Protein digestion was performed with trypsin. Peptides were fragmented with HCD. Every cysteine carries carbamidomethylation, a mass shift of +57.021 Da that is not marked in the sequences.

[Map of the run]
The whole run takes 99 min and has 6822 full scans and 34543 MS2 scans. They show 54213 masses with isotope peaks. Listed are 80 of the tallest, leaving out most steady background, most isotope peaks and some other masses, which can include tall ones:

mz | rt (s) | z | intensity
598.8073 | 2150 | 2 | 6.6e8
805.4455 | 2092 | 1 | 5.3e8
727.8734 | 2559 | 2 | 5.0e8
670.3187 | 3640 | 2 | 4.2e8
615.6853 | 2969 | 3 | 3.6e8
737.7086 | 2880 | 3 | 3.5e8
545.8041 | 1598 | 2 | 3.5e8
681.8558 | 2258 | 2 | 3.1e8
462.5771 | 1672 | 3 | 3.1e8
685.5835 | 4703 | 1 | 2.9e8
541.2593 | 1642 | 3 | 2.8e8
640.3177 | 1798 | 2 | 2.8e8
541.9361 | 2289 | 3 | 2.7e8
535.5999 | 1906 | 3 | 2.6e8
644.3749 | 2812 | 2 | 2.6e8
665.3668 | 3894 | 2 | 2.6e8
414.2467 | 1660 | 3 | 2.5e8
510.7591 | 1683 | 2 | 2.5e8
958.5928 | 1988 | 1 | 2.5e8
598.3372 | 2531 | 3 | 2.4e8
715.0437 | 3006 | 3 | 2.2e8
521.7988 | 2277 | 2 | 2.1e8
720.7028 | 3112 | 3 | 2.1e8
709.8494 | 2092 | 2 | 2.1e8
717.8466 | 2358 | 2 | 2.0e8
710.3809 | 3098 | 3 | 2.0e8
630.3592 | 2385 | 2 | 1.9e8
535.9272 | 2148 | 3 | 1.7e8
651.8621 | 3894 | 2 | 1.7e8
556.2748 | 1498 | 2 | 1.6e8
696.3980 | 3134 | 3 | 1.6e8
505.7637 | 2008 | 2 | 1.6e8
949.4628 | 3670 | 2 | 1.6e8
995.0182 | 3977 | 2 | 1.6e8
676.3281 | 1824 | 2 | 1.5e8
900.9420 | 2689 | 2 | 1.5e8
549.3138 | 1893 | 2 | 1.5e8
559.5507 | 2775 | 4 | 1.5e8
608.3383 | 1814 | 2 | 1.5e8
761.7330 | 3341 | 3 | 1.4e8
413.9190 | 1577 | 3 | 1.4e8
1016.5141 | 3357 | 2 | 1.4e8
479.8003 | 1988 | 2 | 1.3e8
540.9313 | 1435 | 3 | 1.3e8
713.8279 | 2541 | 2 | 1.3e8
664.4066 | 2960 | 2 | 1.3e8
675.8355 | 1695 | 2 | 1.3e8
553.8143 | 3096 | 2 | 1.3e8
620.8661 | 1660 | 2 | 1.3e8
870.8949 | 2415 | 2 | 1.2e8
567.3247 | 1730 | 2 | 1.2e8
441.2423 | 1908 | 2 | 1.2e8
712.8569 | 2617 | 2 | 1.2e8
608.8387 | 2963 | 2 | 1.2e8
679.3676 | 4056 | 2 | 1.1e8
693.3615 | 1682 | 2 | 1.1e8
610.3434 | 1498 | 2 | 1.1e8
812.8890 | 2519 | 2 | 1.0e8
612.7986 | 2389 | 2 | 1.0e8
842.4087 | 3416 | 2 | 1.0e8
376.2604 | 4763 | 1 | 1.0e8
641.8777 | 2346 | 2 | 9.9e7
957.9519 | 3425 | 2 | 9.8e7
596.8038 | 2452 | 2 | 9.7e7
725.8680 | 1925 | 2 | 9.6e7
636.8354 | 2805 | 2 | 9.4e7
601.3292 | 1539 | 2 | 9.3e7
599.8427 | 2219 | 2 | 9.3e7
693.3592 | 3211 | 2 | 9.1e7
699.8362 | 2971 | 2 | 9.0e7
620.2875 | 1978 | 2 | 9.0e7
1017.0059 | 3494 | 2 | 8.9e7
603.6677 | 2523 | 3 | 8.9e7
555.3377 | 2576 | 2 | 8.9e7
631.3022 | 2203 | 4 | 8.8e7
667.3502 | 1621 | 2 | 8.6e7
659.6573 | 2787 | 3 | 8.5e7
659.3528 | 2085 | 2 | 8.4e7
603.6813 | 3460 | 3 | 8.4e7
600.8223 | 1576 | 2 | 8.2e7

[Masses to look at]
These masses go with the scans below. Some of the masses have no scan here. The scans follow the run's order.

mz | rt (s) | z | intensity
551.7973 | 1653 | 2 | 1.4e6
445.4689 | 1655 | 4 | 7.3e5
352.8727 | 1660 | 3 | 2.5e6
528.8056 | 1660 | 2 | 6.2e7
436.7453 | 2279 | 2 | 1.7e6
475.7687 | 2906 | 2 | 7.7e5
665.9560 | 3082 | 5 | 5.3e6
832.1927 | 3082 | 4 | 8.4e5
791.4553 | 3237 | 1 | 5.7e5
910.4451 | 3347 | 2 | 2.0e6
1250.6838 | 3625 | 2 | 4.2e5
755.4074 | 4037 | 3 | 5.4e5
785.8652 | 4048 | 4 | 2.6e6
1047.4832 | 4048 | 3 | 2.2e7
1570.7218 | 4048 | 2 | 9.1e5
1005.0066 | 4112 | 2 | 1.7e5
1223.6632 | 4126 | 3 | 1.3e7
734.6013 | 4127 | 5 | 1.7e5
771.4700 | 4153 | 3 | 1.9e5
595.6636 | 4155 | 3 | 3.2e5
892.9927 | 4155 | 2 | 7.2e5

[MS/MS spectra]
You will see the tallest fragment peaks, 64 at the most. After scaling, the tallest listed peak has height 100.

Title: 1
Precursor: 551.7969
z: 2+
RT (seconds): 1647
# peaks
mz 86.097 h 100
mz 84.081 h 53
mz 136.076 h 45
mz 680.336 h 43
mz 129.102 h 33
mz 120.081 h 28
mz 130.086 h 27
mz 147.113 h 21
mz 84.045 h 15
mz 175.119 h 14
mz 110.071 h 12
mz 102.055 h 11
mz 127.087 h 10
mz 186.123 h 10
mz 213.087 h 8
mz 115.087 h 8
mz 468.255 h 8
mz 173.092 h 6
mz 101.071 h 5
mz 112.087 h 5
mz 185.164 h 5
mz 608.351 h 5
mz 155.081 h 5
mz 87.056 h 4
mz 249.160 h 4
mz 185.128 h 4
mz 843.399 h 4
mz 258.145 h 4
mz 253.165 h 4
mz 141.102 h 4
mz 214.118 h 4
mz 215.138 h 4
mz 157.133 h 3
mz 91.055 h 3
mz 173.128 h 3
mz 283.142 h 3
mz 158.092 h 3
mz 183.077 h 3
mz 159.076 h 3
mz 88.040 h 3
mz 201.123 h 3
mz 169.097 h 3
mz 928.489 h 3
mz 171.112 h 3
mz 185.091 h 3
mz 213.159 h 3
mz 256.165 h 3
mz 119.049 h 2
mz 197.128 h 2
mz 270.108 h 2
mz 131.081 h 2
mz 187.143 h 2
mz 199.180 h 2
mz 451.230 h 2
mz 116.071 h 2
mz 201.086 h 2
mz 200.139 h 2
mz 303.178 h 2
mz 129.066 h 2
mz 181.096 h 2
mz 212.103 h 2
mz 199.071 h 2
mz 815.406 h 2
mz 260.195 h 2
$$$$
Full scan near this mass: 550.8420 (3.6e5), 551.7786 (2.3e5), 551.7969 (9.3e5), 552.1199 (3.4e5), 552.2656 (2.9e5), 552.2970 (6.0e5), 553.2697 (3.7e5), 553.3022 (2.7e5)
Proposed peptide: (pyro)-QSLRPDYIK [95%]
Annotation: 86.097 [imm L/I], 84.081 [imm K-NH3], 136.076 [imm Y], 680.336 [b6], 129.102 [y1-H2O], 130.086 [y1-NH3], 147.113 [y1], 84.045 [a1], 213.087 [int(PD)], 468.255 [b4], 101.071 [imm Q], 112.087 [imm R-NH3], 843.399 [b7], 173.128 [int(SL-CO)], 88.040 [imm D], 201.123 [int(SL)], 185.091 [int(PD-CO)], 451.230 [b4-NH3], 199.071 [b2], 815.406 [a7], 260.195 [y2]

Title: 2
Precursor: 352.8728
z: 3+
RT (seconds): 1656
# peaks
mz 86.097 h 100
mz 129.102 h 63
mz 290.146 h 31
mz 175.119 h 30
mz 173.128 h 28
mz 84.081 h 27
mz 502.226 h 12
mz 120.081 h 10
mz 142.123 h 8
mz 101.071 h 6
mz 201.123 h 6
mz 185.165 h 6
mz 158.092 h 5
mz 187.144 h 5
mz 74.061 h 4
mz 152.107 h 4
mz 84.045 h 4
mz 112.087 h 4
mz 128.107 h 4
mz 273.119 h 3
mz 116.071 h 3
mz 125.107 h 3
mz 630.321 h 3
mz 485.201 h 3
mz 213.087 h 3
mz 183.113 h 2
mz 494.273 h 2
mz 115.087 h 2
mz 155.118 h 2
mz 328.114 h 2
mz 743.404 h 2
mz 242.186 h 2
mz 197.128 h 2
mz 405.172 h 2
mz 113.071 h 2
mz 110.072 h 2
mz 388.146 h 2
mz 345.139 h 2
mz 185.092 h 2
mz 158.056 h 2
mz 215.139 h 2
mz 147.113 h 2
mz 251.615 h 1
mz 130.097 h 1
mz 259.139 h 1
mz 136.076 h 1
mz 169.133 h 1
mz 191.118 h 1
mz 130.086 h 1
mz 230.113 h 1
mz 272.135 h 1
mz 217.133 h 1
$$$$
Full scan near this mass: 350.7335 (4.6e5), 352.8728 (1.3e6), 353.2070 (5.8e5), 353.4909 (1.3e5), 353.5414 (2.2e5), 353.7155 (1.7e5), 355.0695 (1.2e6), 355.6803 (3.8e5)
Proposed peptide: LTVLKPDDR [99%]
Annotation: 86.097 [imm L/I], 290.146 [y2], 175.119 [y1], 173.128 [int(TV-CO)], 84.081 [imm K-NH3], 502.226 [y4], 201.123 [int(TV)], 158.092 [y1-NH3], 187.144 [a2], 74.061 [imm T], 112.087 [imm R-NH3], 273.119 [y2-NH3], 630.321 [y5], 485.201 [y4-NH3], 213.087 [int(PD)], 183.113 [int(TV-H2O)], 328.114 [int(PDD)], 743.404 [y6], 242.186 [int(LK)], 197.128 [b2-H2O], 405.172 [y3], 388.146 [y3-NH3], 185.092 [int(PD-CO)], 215.139 [b2], 251.615 [y4++], 272.135 [y2-H2O]

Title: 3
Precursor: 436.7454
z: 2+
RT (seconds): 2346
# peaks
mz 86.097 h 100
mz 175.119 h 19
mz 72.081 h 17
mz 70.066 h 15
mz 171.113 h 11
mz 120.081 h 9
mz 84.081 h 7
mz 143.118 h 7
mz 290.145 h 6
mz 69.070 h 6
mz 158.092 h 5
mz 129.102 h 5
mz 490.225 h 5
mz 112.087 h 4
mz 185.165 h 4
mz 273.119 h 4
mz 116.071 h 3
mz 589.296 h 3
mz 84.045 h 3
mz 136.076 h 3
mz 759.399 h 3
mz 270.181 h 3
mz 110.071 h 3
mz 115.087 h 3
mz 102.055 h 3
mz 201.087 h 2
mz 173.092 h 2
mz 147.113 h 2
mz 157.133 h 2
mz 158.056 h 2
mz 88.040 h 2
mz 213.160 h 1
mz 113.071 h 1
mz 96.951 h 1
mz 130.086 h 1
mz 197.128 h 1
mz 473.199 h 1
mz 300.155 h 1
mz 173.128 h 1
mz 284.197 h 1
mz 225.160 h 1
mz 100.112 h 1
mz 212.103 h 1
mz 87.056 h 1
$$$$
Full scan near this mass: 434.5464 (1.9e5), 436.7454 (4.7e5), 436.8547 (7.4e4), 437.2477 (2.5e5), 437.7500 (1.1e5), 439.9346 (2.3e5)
Proposed peptide: IGLVAEDR [99%]
Annotation: 86.097 [imm L/I], 175.119 [y1], 72.081 [imm V], 171.113 [b2], 143.118 [a2], 290.145 [y2], 158.092 [y1-NH3], 490.225 [y4], 112.087 [imm R-NH3], 185.165 [int(LV-CO)], 273.119 [y2-NH3], 589.296 [y5], 84.045 [imm E-H2O], 759.399 [y7], 270.181 [int(GLV)], 102.055 [imm E], 201.087 [int(AE)], 173.092 [int(AE-CO)], 88.040 [imm D], 213.160 [int(LV)], 473.199 [y4-NH3], 300.155 [int(VAE)], 284.197 [b3]

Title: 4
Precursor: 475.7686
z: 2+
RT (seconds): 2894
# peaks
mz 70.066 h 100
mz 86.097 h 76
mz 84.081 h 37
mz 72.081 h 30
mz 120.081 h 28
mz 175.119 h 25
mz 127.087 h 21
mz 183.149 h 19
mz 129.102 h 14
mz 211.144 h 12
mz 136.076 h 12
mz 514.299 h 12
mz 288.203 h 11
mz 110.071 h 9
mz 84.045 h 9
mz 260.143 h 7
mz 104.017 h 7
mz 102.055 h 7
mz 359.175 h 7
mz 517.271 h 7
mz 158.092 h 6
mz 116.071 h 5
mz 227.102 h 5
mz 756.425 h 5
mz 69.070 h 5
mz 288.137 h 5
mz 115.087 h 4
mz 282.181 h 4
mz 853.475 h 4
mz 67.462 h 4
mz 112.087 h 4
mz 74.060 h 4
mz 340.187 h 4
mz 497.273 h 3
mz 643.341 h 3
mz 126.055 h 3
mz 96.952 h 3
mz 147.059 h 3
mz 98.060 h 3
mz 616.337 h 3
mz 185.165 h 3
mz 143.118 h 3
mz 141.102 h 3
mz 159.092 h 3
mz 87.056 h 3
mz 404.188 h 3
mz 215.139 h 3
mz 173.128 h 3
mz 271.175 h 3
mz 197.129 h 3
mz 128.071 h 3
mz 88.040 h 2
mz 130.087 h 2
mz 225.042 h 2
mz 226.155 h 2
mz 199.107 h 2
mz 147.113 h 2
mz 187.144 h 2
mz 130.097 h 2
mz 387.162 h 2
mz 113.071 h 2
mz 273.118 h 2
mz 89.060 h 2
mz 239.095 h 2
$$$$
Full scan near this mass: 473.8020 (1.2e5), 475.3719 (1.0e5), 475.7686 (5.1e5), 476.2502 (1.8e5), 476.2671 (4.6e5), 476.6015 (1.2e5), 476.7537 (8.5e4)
Proposed peptide: PPLEPEIR [99%]
Annotation: 70.066 [imm P], 86.097 [imm L/I], 175.119 [y1], 183.149 [int(PL-CO)], 211.144 [int(PL)], 514.299 [y4], 288.203 [y2], 84.045 [imm E-H2O], 102.055 [imm E], 158.092 [y1-NH3], 227.102 [int(EP)], 756.425 [y6], 853.475 [y7], 112.087 [imm R-NH3], 340.187 [int(PLE)], 497.273 [y4-NH3], 643.341 [y5], 271.175 [y2-NH3], 199.107 [int(EP-CO)]

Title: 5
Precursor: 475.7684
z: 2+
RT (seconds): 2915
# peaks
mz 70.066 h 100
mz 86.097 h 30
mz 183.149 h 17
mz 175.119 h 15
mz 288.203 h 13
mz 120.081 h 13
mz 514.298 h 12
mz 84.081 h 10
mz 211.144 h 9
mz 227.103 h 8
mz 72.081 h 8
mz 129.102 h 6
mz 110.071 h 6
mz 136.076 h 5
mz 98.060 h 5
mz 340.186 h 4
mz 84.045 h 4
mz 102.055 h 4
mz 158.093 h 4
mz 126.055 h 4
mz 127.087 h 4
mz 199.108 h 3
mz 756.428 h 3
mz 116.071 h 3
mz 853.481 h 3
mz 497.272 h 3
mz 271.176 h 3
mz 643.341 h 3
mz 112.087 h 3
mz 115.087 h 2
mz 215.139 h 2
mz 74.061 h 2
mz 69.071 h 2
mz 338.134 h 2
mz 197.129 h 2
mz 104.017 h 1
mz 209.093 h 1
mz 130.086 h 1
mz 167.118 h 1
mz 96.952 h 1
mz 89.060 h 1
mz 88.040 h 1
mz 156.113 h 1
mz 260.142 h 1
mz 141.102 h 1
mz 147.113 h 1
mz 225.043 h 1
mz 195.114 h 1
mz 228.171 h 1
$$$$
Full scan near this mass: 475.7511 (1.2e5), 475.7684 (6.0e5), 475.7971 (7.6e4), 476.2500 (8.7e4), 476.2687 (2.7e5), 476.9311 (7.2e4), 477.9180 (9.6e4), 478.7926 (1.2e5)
Same precursor as scan 4 and at about the same time. The peaks in common include scan 4's y1, y2, y4, y5, y6 and y7.
Proposed peptide: PPLEPEIR [99%]
Annotation: 70.066 [imm P], 86.097 [imm L/I], 183.149 [int(PL-CO)], 175.119 [y1], 288.203 [y2], 514.298 [y4], 211.144 [int(PL)], 227.103 [int(EP)], 340.186 [int(PLE)], 84.045 [imm E-H2O], 102.055 [imm E], 158.093 [y1-NH3], 199.108 [int(EP-CO)], 756.428 [y6], 853.481 [y7], 497.272 [y4-NH3], 271.176 [y2-NH3], 643.341 [y5], 112.087 [imm R-NH3], 209.093 [int(EP-H2O)], 167.118 [a2], 195.114 [b2]

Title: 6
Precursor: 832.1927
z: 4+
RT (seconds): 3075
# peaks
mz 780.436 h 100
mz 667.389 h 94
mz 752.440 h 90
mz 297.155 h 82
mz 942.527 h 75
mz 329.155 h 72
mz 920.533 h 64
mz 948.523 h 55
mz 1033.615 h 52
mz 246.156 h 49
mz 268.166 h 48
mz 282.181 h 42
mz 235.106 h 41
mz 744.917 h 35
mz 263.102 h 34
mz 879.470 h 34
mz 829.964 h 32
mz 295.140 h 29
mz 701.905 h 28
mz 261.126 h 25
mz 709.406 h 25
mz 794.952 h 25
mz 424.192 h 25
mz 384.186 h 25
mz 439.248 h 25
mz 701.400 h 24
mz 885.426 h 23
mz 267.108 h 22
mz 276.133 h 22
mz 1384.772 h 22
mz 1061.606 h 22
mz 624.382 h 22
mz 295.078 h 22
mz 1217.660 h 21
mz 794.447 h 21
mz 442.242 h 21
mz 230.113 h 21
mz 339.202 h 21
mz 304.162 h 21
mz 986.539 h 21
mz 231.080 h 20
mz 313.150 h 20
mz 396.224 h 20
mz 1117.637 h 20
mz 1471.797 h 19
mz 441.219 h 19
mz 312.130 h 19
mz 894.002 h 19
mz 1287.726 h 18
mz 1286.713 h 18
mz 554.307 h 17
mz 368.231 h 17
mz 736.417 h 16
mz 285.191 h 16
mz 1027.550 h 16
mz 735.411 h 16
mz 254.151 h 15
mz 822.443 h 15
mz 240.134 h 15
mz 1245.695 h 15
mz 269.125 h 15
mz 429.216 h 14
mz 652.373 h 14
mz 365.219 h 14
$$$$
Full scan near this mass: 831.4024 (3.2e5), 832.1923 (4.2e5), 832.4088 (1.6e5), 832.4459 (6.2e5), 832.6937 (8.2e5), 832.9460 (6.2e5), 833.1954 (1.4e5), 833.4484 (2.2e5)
Proposed peptide: GDRLPLGAPALM(ox)M(ox)SPQAVSPGLVRPDLLHER [99%]
Annotation: 780.436 [b8], 667.389 [y5], 752.440 [a8], 297.155 [int(PQA)], 942.527 [y17++], 329.155 [b3], 920.533 [a10], 948.523 [b10], 1033.615 [a11], 268.166 [int(PLG)], 282.181 [int(PAL)], 744.917 [y13++], 879.470 [y7], 829.964 [y15++], 295.140 [int(SPQ-H2O)], 701.905 [y12++ isotope], 261.126 [int(LM(ox))], 709.406 [b7], 794.952 [y14++ isotope], 424.192 [y3-NH3], 384.186 [int(SPQA)], 439.248 [b9++], 701.400 [y12++], 267.108 [int(HE)], 1384.772 [y12-NH3], 1061.606 [b11], 624.382 [a6], 295.078 [int(M(ox)M(ox))], 794.447 [y14++], 442.242 [b4], 339.202 [int(PLGA)], 304.162 [y2], 313.150 [int(SPQ)], 396.224 [int(PQAV)], 1471.797 [y13-NH3], 441.219 [y3], 312.130 [b3-NH3], 894.002 [y16++], 1287.726 [y11-NH3], 1286.713 [y11-H2O], 554.307 [y4], 736.417 [y13-NH3++], 240.134 [int(APA)], 429.216 [int(PALM(ox))], 652.373 [b6]

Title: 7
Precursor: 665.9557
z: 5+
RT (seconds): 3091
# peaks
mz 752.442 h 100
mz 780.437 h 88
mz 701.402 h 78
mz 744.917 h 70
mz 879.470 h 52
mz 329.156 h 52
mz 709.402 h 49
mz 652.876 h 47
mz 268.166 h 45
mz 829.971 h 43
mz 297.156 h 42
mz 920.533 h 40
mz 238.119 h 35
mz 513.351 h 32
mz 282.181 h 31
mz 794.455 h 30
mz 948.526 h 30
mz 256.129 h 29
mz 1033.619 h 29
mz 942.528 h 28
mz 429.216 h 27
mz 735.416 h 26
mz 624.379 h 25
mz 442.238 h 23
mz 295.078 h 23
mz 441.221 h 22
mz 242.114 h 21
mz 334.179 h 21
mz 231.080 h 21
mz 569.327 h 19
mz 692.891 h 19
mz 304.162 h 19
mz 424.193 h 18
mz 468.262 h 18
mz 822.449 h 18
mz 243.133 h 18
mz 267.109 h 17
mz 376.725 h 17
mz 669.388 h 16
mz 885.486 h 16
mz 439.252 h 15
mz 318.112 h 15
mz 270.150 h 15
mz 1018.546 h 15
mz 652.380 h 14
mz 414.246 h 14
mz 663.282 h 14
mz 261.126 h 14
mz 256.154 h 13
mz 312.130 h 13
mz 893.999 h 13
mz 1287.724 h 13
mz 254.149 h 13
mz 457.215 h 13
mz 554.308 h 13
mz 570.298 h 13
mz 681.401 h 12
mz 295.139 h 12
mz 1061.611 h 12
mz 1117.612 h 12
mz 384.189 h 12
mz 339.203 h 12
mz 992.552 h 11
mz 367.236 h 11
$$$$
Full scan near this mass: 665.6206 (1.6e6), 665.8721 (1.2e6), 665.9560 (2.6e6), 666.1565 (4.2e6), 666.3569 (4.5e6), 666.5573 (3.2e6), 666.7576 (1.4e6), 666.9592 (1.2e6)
The same neutral mass as scan 6, at another charge and at about the same time. Shared peaks include scan 6's y4, y7, y12++, y13++, y14++, y15++, y16++ and y17++.
Proposed peptide: GDRLPLGAPALM(ox)M(ox)SPQAVSPGLVRPDLLHER [99%]
Annotation: 752.442 [a8], 780.437 [b8], 701.402 [y12++], 744.917 [y13++], 879.470 [y7], 329.156 [b3], 709.402 [b7], 652.876 [y11++], 268.166 [int(PLG)], 829.971 [y15++], 297.156 [int(PQA)], 920.533 [a10], 282.181 [int(PAL)], 794.455 [y14++], 948.526 [b10], 1033.619 [a11], 942.528 [y17++], 429.216 [int(PALM(ox))], 624.379 [a6], 442.238 [b4], 295.078 [int(M(ox)M(ox))], 441.221 [y3], 242.114 [int(SPG)], 692.891 [y12-NH3++], 304.162 [y2], 424.193 [y3-NH3], 267.109 [int(HE)], 885.486 [y16-NH3++], 439.252 [b9++], 270.150 [b5++], 1018.546 [y8-NH3], 652.380 [b6], 414.246 [a4], 663.282 [int(PALM(ox)M(ox)S)], 261.126 [int(LM(ox))], 312.130 [b3-NH3], 893.999 [y16++], 1287.724 [y11-NH3], 554.308 [y4], 681.401 [a7], 1061.611 [b11], 1117.612 [y9-NH3], 384.189 [int(SPQA)], 339.203 [int(PLGA)], 367.236 [int(PGLV)]

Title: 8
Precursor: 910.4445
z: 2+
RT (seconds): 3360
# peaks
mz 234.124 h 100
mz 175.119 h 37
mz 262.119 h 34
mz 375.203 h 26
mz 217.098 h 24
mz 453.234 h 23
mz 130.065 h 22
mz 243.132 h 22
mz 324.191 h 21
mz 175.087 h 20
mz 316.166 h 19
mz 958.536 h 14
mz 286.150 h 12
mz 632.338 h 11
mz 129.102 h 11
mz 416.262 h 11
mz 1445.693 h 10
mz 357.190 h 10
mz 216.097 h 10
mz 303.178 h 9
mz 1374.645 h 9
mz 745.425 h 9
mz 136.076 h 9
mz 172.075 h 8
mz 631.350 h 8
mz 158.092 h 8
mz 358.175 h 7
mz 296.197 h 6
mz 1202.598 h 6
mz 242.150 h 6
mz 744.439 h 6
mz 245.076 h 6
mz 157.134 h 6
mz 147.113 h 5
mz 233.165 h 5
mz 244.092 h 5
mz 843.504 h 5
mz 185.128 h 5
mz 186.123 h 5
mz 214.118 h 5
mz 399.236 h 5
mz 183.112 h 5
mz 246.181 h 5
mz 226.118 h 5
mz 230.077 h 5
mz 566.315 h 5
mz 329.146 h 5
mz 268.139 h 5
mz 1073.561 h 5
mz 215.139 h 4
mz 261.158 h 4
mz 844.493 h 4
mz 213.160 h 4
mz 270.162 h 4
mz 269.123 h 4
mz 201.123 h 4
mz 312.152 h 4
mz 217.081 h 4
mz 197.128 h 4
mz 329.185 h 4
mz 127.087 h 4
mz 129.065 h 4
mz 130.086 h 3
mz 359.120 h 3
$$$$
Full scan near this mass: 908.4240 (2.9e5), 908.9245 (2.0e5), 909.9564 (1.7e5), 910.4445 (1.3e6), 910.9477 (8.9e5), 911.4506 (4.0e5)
Proposed peptide: NFLAGEEDNVISQVER [70%]
Annotation: 234.124 [a2], 175.119 [y1], 262.119 [b2], 375.203 [b3], 286.150 [y2-H2O], 1445.693 [y13], 357.190 [b3-H2O], 1374.645 [y12], 158.092 [y1-NH3], 358.175 [b3-NH3], 242.150 [int(LAG)], 329.146 [int(DNV)], 359.120 [int(EDN)]

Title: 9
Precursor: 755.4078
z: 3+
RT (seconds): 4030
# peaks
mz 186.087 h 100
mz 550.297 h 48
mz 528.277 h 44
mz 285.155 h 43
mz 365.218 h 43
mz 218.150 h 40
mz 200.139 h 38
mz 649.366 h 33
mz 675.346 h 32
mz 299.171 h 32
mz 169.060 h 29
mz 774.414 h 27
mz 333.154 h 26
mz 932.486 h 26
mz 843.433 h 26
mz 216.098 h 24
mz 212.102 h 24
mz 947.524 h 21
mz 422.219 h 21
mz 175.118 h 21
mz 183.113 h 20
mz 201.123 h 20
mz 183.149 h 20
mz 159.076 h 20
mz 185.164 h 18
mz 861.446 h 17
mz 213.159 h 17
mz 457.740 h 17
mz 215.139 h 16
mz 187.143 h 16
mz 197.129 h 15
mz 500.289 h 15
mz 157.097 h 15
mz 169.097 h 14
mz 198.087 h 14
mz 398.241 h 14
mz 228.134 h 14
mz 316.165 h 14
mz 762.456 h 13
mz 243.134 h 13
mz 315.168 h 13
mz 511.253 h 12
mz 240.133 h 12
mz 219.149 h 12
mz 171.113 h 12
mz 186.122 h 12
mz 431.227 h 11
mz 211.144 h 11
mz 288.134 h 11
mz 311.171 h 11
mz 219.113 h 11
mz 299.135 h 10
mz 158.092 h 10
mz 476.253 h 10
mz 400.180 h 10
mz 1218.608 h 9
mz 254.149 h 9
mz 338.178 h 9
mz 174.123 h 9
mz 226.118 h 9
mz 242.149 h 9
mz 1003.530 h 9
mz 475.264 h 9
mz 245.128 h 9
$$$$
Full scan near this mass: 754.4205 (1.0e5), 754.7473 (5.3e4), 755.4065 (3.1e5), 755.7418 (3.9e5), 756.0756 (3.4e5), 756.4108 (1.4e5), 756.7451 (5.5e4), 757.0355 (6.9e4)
Proposed peptide: KGENVFVSAASGAVGQLVGQFAK [99%]
Annotation: 186.087 [int(GQ)], 550.297 [y5], 528.277 [b5], 285.155 [int(VGQ)], 365.218 [y3], 218.150 [y2], 200.139 [y2-H2O], 649.366 [y6], 675.346 [b6], 299.171 [int(GQL)], 774.414 [b7], 333.154 [int(GQF)], 932.486 [b9], 843.433 [b8-H2O], 216.098 [int(ASG)], 947.524 [y9], 422.219 [b8-H2O++], 183.113 [y3++], 201.123 [y2-NH3], 159.076 [int(SA)], 185.164 [int(LV-CO)], 861.446 [b8], 213.159 [int(LV)], 457.740 [b9-H2O++], 157.097 [int(VG)], 169.097 [b2-NH3], 198.087 [int(ASG-H2O)], 398.241 [int(VGQL)], 228.134 [int(GAV)], 762.456 [y7], 315.168 [b3], 511.253 [b5-NH3], 171.113 [int(AV)], 186.122 [b2], 431.227 [b8++], 219.113 [int(FA)], 158.092 [int(GQ-CO)], 476.253 [y4-NH3], 400.180 [int(GENV)], 1218.608 [b13], 338.178 [b6++], 242.149 [int(QL)], 475.264 [y4-H2O]

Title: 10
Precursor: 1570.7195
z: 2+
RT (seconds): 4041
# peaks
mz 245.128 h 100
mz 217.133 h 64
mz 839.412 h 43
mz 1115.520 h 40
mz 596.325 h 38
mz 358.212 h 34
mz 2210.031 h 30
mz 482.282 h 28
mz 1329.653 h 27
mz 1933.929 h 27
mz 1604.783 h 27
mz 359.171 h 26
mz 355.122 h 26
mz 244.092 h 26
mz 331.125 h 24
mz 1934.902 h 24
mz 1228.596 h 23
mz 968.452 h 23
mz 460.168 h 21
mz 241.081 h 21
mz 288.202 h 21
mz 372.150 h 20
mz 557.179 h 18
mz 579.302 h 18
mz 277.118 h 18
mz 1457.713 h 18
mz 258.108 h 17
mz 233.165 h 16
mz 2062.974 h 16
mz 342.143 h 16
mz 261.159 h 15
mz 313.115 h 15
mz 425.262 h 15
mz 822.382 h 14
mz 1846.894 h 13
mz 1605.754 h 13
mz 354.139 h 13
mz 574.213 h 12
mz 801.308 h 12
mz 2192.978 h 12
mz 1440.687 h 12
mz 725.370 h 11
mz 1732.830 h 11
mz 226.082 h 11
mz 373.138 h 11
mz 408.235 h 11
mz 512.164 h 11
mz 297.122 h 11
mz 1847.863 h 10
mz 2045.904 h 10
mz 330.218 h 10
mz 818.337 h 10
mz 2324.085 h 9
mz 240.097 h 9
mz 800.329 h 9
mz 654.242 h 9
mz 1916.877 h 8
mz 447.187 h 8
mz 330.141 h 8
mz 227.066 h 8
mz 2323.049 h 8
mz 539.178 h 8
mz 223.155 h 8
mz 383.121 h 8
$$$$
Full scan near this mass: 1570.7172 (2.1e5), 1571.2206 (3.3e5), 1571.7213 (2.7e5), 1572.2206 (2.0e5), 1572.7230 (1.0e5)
Proposed peptide: SDQENPFIFESNQFQTLFENENGHIR [99%]
Annotation: 245.128 [int(PF)], 217.133 [int(PF-CO)], 839.412 [y7], 1115.520 [y9], 596.325 [y5], 358.212 [int(PFI)], 2210.031 [y18], 482.282 [y4], 1329.653 [y11], 1933.929 [y16], 1604.783 [y13], 359.171 [int(NPF)], 355.122 [int(DQE-H2O)], 244.092 [int(DQ)], 331.125 [b3], 1228.596 [y10], 968.452 [y8], 460.168 [b4], 288.202 [y2], 372.150 [int(QEN)], 557.179 [b5-NH3], 579.302 [y5-NH3], 277.118 [int(FE)], 1457.713 [y12], 258.108 [int(QE)], 233.165 [int(FI-CO)], 2062.974 [y17], 261.159 [int(FI)], 313.115 [b3-H2O], 425.262 [y3], 822.382 [y7-NH3], 1846.894 [y15], 354.139 [int(QEN-H2O)], 574.213 [b5], 801.308 [b7-NH3], 2192.978 [y18-NH3], 1440.687 [y12-NH3], 725.370 [y6], 1732.830 [y14], 373.138 [int(DQE)], 408.235 [y3-NH3], 2045.904 [y17-NH3], 818.337 [b7], 240.097 [int(QE-H2O)], 800.329 [b7-H2O], 654.242 [b6-NH3], 1916.877 [y16-NH3], 330.141 [int(SNQ)]

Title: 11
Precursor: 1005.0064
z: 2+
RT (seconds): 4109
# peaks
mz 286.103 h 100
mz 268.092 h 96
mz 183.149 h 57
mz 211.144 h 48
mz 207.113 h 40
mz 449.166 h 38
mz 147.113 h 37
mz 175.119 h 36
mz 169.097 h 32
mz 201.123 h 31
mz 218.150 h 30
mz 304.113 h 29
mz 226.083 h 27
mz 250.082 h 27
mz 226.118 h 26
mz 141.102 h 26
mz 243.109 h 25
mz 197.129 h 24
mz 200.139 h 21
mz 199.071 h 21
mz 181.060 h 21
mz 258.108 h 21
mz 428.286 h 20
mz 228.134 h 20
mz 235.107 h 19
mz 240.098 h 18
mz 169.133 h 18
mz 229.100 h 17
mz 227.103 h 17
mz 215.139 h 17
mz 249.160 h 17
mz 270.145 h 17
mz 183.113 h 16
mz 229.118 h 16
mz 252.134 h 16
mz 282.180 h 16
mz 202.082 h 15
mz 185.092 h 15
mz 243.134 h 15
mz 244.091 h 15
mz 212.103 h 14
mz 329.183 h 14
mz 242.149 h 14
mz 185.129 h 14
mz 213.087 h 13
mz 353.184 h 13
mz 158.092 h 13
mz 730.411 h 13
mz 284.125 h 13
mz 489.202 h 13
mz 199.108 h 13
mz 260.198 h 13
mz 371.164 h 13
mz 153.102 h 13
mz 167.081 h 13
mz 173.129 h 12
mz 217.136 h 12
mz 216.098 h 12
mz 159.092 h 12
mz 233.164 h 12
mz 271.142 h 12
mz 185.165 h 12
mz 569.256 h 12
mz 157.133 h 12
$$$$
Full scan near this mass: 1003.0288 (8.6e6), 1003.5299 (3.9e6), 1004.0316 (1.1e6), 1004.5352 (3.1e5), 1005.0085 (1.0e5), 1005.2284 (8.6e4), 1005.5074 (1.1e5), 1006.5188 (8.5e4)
Proposed peptide: (ac)-SSSYLPATTESIAQALEAK [60%]
Annotation: 286.103 [b3-H2O], 449.166 [b4-H2O], 147.113 [y1], 201.123 [y2-NH3], 218.150 [y2], 304.113 [b3], 200.139 [y2-H2O], 199.071 [b2-H2O], 270.145 [int(PAT)], 252.134 [int(PAT-H2O)], 282.180 [int(LPA)], 329.183 [y3-H2O], 730.411 [y7], 271.142 [int(AQA)]

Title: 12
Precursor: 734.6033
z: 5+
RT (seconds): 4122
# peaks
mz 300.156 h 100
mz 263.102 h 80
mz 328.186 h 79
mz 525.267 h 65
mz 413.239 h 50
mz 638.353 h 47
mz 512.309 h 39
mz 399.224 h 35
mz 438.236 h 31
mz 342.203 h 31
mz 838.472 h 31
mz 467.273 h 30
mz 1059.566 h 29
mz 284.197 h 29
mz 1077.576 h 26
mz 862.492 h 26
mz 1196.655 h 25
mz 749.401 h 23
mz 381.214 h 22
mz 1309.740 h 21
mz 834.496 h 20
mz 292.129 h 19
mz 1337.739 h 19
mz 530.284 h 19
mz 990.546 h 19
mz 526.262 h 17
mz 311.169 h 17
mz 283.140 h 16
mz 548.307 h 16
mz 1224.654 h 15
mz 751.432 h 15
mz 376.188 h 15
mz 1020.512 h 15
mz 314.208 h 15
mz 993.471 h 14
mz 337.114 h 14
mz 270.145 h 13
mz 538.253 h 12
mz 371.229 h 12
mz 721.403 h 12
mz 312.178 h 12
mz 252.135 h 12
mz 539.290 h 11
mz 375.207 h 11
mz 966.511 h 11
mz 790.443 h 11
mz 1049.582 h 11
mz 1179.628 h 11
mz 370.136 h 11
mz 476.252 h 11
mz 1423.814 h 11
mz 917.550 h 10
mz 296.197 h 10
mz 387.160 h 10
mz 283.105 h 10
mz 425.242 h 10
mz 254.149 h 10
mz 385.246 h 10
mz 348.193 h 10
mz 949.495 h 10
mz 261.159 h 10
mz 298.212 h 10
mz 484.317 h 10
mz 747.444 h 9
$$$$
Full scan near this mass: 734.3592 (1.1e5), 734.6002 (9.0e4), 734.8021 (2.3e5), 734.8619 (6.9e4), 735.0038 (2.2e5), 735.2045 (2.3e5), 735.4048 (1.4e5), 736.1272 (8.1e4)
Proposed peptide: VLDLAIPVNRPGQIQSFLLSGNQNQQSILSGFSK [45%]; VLDLAIPVNRPGQLQSFLLSGNQNQQSILSGFSK [45%]
The I/L forms fit the peaks equally well.
Annotation (best match): 300.156 [int(DLA)], 328.186 [b3], 525.267 [y5], 413.239 [int(LDLA)], 638.353 [y6], 512.309 [b5], 438.236 [y4], 342.203 [int(LDL)], 838.472 [y8], 467.273 [int(PVNR)], 381.214 [y3], 292.129 [int(SGF)], 311.169 [y6-NH3++], 283.140 [int(PGQ)], 751.432 [y7], 314.208 [int(LLS)], 371.229 [int(LLSG)], 539.290 [y10-NH3++], 476.252 [int(IQSF)], 917.550 [b9-H2O], 296.197 [int(LLS-H2O)], 387.160 [int(SGNQ)], 348.193 [int(SFL)], 949.495 [y9-NH3], 298.212 [int(LAI)], 484.317 [a5]

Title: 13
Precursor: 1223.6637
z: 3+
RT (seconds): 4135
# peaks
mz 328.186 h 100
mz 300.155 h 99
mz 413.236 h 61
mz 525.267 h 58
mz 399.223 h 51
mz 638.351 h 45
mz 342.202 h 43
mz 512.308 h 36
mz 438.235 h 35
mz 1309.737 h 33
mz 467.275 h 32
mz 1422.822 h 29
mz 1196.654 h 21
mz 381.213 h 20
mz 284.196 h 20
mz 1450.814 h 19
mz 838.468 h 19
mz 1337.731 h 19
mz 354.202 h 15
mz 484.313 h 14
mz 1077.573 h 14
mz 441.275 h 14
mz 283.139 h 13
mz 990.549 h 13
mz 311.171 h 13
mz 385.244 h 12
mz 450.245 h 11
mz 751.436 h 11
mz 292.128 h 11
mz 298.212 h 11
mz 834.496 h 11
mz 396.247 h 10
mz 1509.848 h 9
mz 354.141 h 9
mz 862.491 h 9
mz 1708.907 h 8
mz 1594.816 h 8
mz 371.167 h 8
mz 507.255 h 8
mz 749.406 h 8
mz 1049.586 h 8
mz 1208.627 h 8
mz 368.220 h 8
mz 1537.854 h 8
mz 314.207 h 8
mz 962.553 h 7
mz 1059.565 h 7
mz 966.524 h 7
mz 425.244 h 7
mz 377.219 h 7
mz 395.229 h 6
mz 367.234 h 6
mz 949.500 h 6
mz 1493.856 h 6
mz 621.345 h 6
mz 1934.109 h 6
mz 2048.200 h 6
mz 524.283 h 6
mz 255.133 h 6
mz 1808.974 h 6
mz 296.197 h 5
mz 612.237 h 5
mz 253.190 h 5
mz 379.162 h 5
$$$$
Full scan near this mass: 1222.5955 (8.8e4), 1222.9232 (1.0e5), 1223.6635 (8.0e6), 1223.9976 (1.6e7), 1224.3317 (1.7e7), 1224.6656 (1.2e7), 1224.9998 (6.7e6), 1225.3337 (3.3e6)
Proposed peptide: VLDLAIPVNRPGQIQSFLLSGNQNQQSILSGFSK [45%]; VLDLAIPVNRPGQLQSFLLSGNQNQQSILSGFSK [45%]
The I/L forms fit the peaks equally well.
Annotation (best match): 328.186 [b3], 300.155 [int(DLA)], 413.236 [int(LDLA)], 525.267 [y5], 638.351 [y6], 342.202 [int(LDL)], 512.308 [b5], 438.235 [y4], 467.275 [int(PVNR)], 381.213 [y3], 838.468 [y8], 484.313 [a5], 441.275 [b4], 283.139 [int(PGQ)], 311.171 [int(PVN)], 751.436 [y7], 292.128 [int(SGF)], 298.212 [int(LAI)], 371.167 [int(QNQ)], 507.255 [y5-H2O], 1208.627 [y11], 314.207 [int(LLS)], 966.524 [y9], 949.500 [y9-NH3], 621.345 [int(PVNRPG)], 524.283 [int(PGQIQ)], 296.197 [int(LLS-H2O)], 379.162 [int(SGFS)]

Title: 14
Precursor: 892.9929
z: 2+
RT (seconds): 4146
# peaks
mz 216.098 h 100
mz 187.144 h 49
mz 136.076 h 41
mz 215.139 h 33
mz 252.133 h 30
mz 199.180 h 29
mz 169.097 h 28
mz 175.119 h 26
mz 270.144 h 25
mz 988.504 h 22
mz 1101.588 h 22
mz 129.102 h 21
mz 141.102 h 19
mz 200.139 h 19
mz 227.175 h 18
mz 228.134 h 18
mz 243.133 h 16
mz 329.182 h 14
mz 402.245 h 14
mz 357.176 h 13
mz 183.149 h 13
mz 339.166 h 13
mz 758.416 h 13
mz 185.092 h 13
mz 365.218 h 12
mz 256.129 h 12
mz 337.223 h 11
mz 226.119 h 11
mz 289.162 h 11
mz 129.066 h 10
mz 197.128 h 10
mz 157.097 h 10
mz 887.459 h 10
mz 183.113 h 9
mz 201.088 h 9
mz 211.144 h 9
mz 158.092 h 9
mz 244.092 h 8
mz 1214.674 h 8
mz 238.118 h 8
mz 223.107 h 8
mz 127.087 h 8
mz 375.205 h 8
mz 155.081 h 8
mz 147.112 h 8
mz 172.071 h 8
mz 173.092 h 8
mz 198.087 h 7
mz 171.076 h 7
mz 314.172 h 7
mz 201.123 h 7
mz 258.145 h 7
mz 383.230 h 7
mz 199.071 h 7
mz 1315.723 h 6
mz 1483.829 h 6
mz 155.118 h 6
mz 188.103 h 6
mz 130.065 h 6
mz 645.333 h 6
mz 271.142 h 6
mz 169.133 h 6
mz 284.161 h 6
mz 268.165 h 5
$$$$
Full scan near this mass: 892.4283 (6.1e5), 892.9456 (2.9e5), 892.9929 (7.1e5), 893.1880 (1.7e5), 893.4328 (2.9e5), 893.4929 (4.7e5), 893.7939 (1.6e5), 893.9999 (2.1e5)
Proposed peptide: TLSPATLLTELNEIGGR [99%]
Annotation: 187.144 [a2], 215.139 [b2], 252.133 [int(PAT-H2O)], 175.119 [y1], 270.144 [int(PAT)], 988.504 [y9], 1101.588 [y10], 228.134 [int(IGG)], 402.245 [y4], 357.176 [int(ELN)], 339.166 [int(ELN-H2O)], 758.416 [y7], 256.129 [int(SPA)], 289.162 [y3], 197.128 [b2-H2O], 887.459 [y8], 158.092 [y1-NH3], 1214.674 [y11], 238.118 [int(SPA-H2O)], 383.230 [int(PATL)], 1315.723 [y12], 645.333 [y6], 284.161 [b3-H2O]

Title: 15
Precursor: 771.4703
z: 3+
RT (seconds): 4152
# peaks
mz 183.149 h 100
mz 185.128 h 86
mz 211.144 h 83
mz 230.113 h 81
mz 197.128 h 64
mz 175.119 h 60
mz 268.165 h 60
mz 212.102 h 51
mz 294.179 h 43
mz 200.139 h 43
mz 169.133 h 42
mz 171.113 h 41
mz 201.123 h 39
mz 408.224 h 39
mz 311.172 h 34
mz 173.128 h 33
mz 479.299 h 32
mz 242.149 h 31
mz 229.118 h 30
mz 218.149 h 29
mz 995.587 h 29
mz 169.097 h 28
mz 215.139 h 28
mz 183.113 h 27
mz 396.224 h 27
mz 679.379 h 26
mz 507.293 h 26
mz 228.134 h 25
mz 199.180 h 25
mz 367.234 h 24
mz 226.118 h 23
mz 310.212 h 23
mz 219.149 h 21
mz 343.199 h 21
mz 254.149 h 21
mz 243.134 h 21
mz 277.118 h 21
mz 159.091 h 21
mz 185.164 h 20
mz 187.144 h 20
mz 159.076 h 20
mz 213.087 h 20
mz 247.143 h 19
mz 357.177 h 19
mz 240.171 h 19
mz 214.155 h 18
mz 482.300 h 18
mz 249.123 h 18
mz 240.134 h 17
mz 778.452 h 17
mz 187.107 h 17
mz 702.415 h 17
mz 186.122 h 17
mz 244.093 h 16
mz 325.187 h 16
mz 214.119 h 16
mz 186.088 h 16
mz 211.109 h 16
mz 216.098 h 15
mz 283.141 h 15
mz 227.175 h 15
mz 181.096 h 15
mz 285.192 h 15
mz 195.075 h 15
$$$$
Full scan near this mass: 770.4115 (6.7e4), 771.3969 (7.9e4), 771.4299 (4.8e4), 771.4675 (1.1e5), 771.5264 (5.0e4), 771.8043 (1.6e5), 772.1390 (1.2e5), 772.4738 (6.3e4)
Proposed peptide: ALTQIPLVGPLLTPPVNVTAVAK [60%]
Annotation: 185.128 [b2], 268.165 [b3-H2O], 200.139 [y2-H2O], 201.123 [y2-NH3], 218.149 [y2], 995.587 [y10], 396.224 [b4-H2O], 343.199 [y7-NH3++], 702.415 [y7]

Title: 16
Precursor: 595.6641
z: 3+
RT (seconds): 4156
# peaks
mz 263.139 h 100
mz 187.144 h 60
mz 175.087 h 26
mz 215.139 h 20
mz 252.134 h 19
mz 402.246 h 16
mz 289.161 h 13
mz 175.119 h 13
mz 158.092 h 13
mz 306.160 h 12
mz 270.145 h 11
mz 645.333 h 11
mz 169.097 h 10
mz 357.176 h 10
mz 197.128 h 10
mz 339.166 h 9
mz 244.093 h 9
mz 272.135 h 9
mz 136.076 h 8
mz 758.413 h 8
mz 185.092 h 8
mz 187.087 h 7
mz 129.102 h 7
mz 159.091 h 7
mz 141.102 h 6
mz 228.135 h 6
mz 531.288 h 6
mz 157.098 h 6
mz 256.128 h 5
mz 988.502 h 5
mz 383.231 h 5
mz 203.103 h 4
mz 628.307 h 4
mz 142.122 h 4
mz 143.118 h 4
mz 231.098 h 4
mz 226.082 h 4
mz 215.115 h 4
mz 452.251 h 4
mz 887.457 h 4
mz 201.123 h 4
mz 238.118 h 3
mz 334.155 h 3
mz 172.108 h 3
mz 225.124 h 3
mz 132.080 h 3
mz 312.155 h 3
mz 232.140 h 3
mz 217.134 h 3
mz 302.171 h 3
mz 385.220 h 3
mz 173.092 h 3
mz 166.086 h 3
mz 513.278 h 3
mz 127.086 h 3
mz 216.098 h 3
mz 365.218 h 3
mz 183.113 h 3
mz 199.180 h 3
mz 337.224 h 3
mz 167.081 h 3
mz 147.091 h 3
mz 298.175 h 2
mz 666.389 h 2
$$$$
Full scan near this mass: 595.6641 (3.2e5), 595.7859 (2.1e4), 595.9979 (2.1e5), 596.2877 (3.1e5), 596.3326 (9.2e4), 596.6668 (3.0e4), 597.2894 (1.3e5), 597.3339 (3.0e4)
The same neutral mass as scan 14, at another charge and at about the same time. Recurring here: scan 14's b2, y1, y3, y4, y6, y7, y8 and y9.
Proposed peptide: TLSPATLLTELNEIGGR [99%]
Annotation: 187.144 [a2], 215.139 [b2], 252.134 [int(PAT-H2O)], 402.246 [y4], 289.161 [y3], 175.119 [y1], 158.092 [y1-NH3], 270.145 [int(PAT)], 645.333 [y6], 357.176 [int(ELN)], 197.128 [b2-H2O], 339.166 [int(ELN-H2O)], 272.135 [y3-NH3], 758.413 [y7], 228.135 [int(IGG)], 531.288 [y5], 256.128 [int(SPA)], 988.502 [y9], 383.231 [int(PATL)], 628.307 [y6-NH3], 215.115 [y2-NH3], 452.251 [b5-H2O], 887.457 [y8], 238.118 [int(SPA-H2O)], 232.140 [y2], 302.171 [b3], 385.220 [y4-NH3], 513.278 [y5-H2O], 298.175 [int(LSP)]

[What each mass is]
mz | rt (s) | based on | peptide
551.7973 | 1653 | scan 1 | (pyro)-QSLRPDYIK
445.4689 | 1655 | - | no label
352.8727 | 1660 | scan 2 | LTVLKPDDR
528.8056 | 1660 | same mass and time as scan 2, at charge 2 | LTVLKPDDR
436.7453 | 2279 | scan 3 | IGLVAEDR
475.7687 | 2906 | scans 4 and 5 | PPLEPEIR
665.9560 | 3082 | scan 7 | GDRLPLGAPALM(ox)M(ox)SPQAVSPGLVRPDLLHER
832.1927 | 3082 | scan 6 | GDRLPLGAPALM(ox)M(ox)SPQAVSPGLVRPDLLHER
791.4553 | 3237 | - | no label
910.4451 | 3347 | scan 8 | NFLAGEEDNVISQVER (uncertain)
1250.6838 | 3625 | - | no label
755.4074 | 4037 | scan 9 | KGENVFVSAASGAVGQLVGQFAK
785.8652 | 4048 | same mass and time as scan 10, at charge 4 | SDQENPFIFESNQFQTLFENENGHIR
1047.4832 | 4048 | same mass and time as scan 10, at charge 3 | SDQENPFIFESNQFQTLFENENGHIR
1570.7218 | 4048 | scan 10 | SDQENPFIFESNQFQTLFENENGHIR
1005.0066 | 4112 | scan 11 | (ac)-SSSYLPATTESIAQALEAK (uncertain)
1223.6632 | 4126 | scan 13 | VLDLAIPVNRPGQIQSFLLSGNQNQQSILSGFSK (I or L uncertain)
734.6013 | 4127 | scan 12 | VLDLAIPVNRPGQIQSFLLSGNQNQQSILSGFSK (I or L uncertain)
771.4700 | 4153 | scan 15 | ALTQIPLVGPLLTPPVNVTAVAK (uncertain)
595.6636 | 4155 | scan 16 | TLSPATLLTELNEIGGR
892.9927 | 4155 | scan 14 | TLSPATLLTELNEIGGR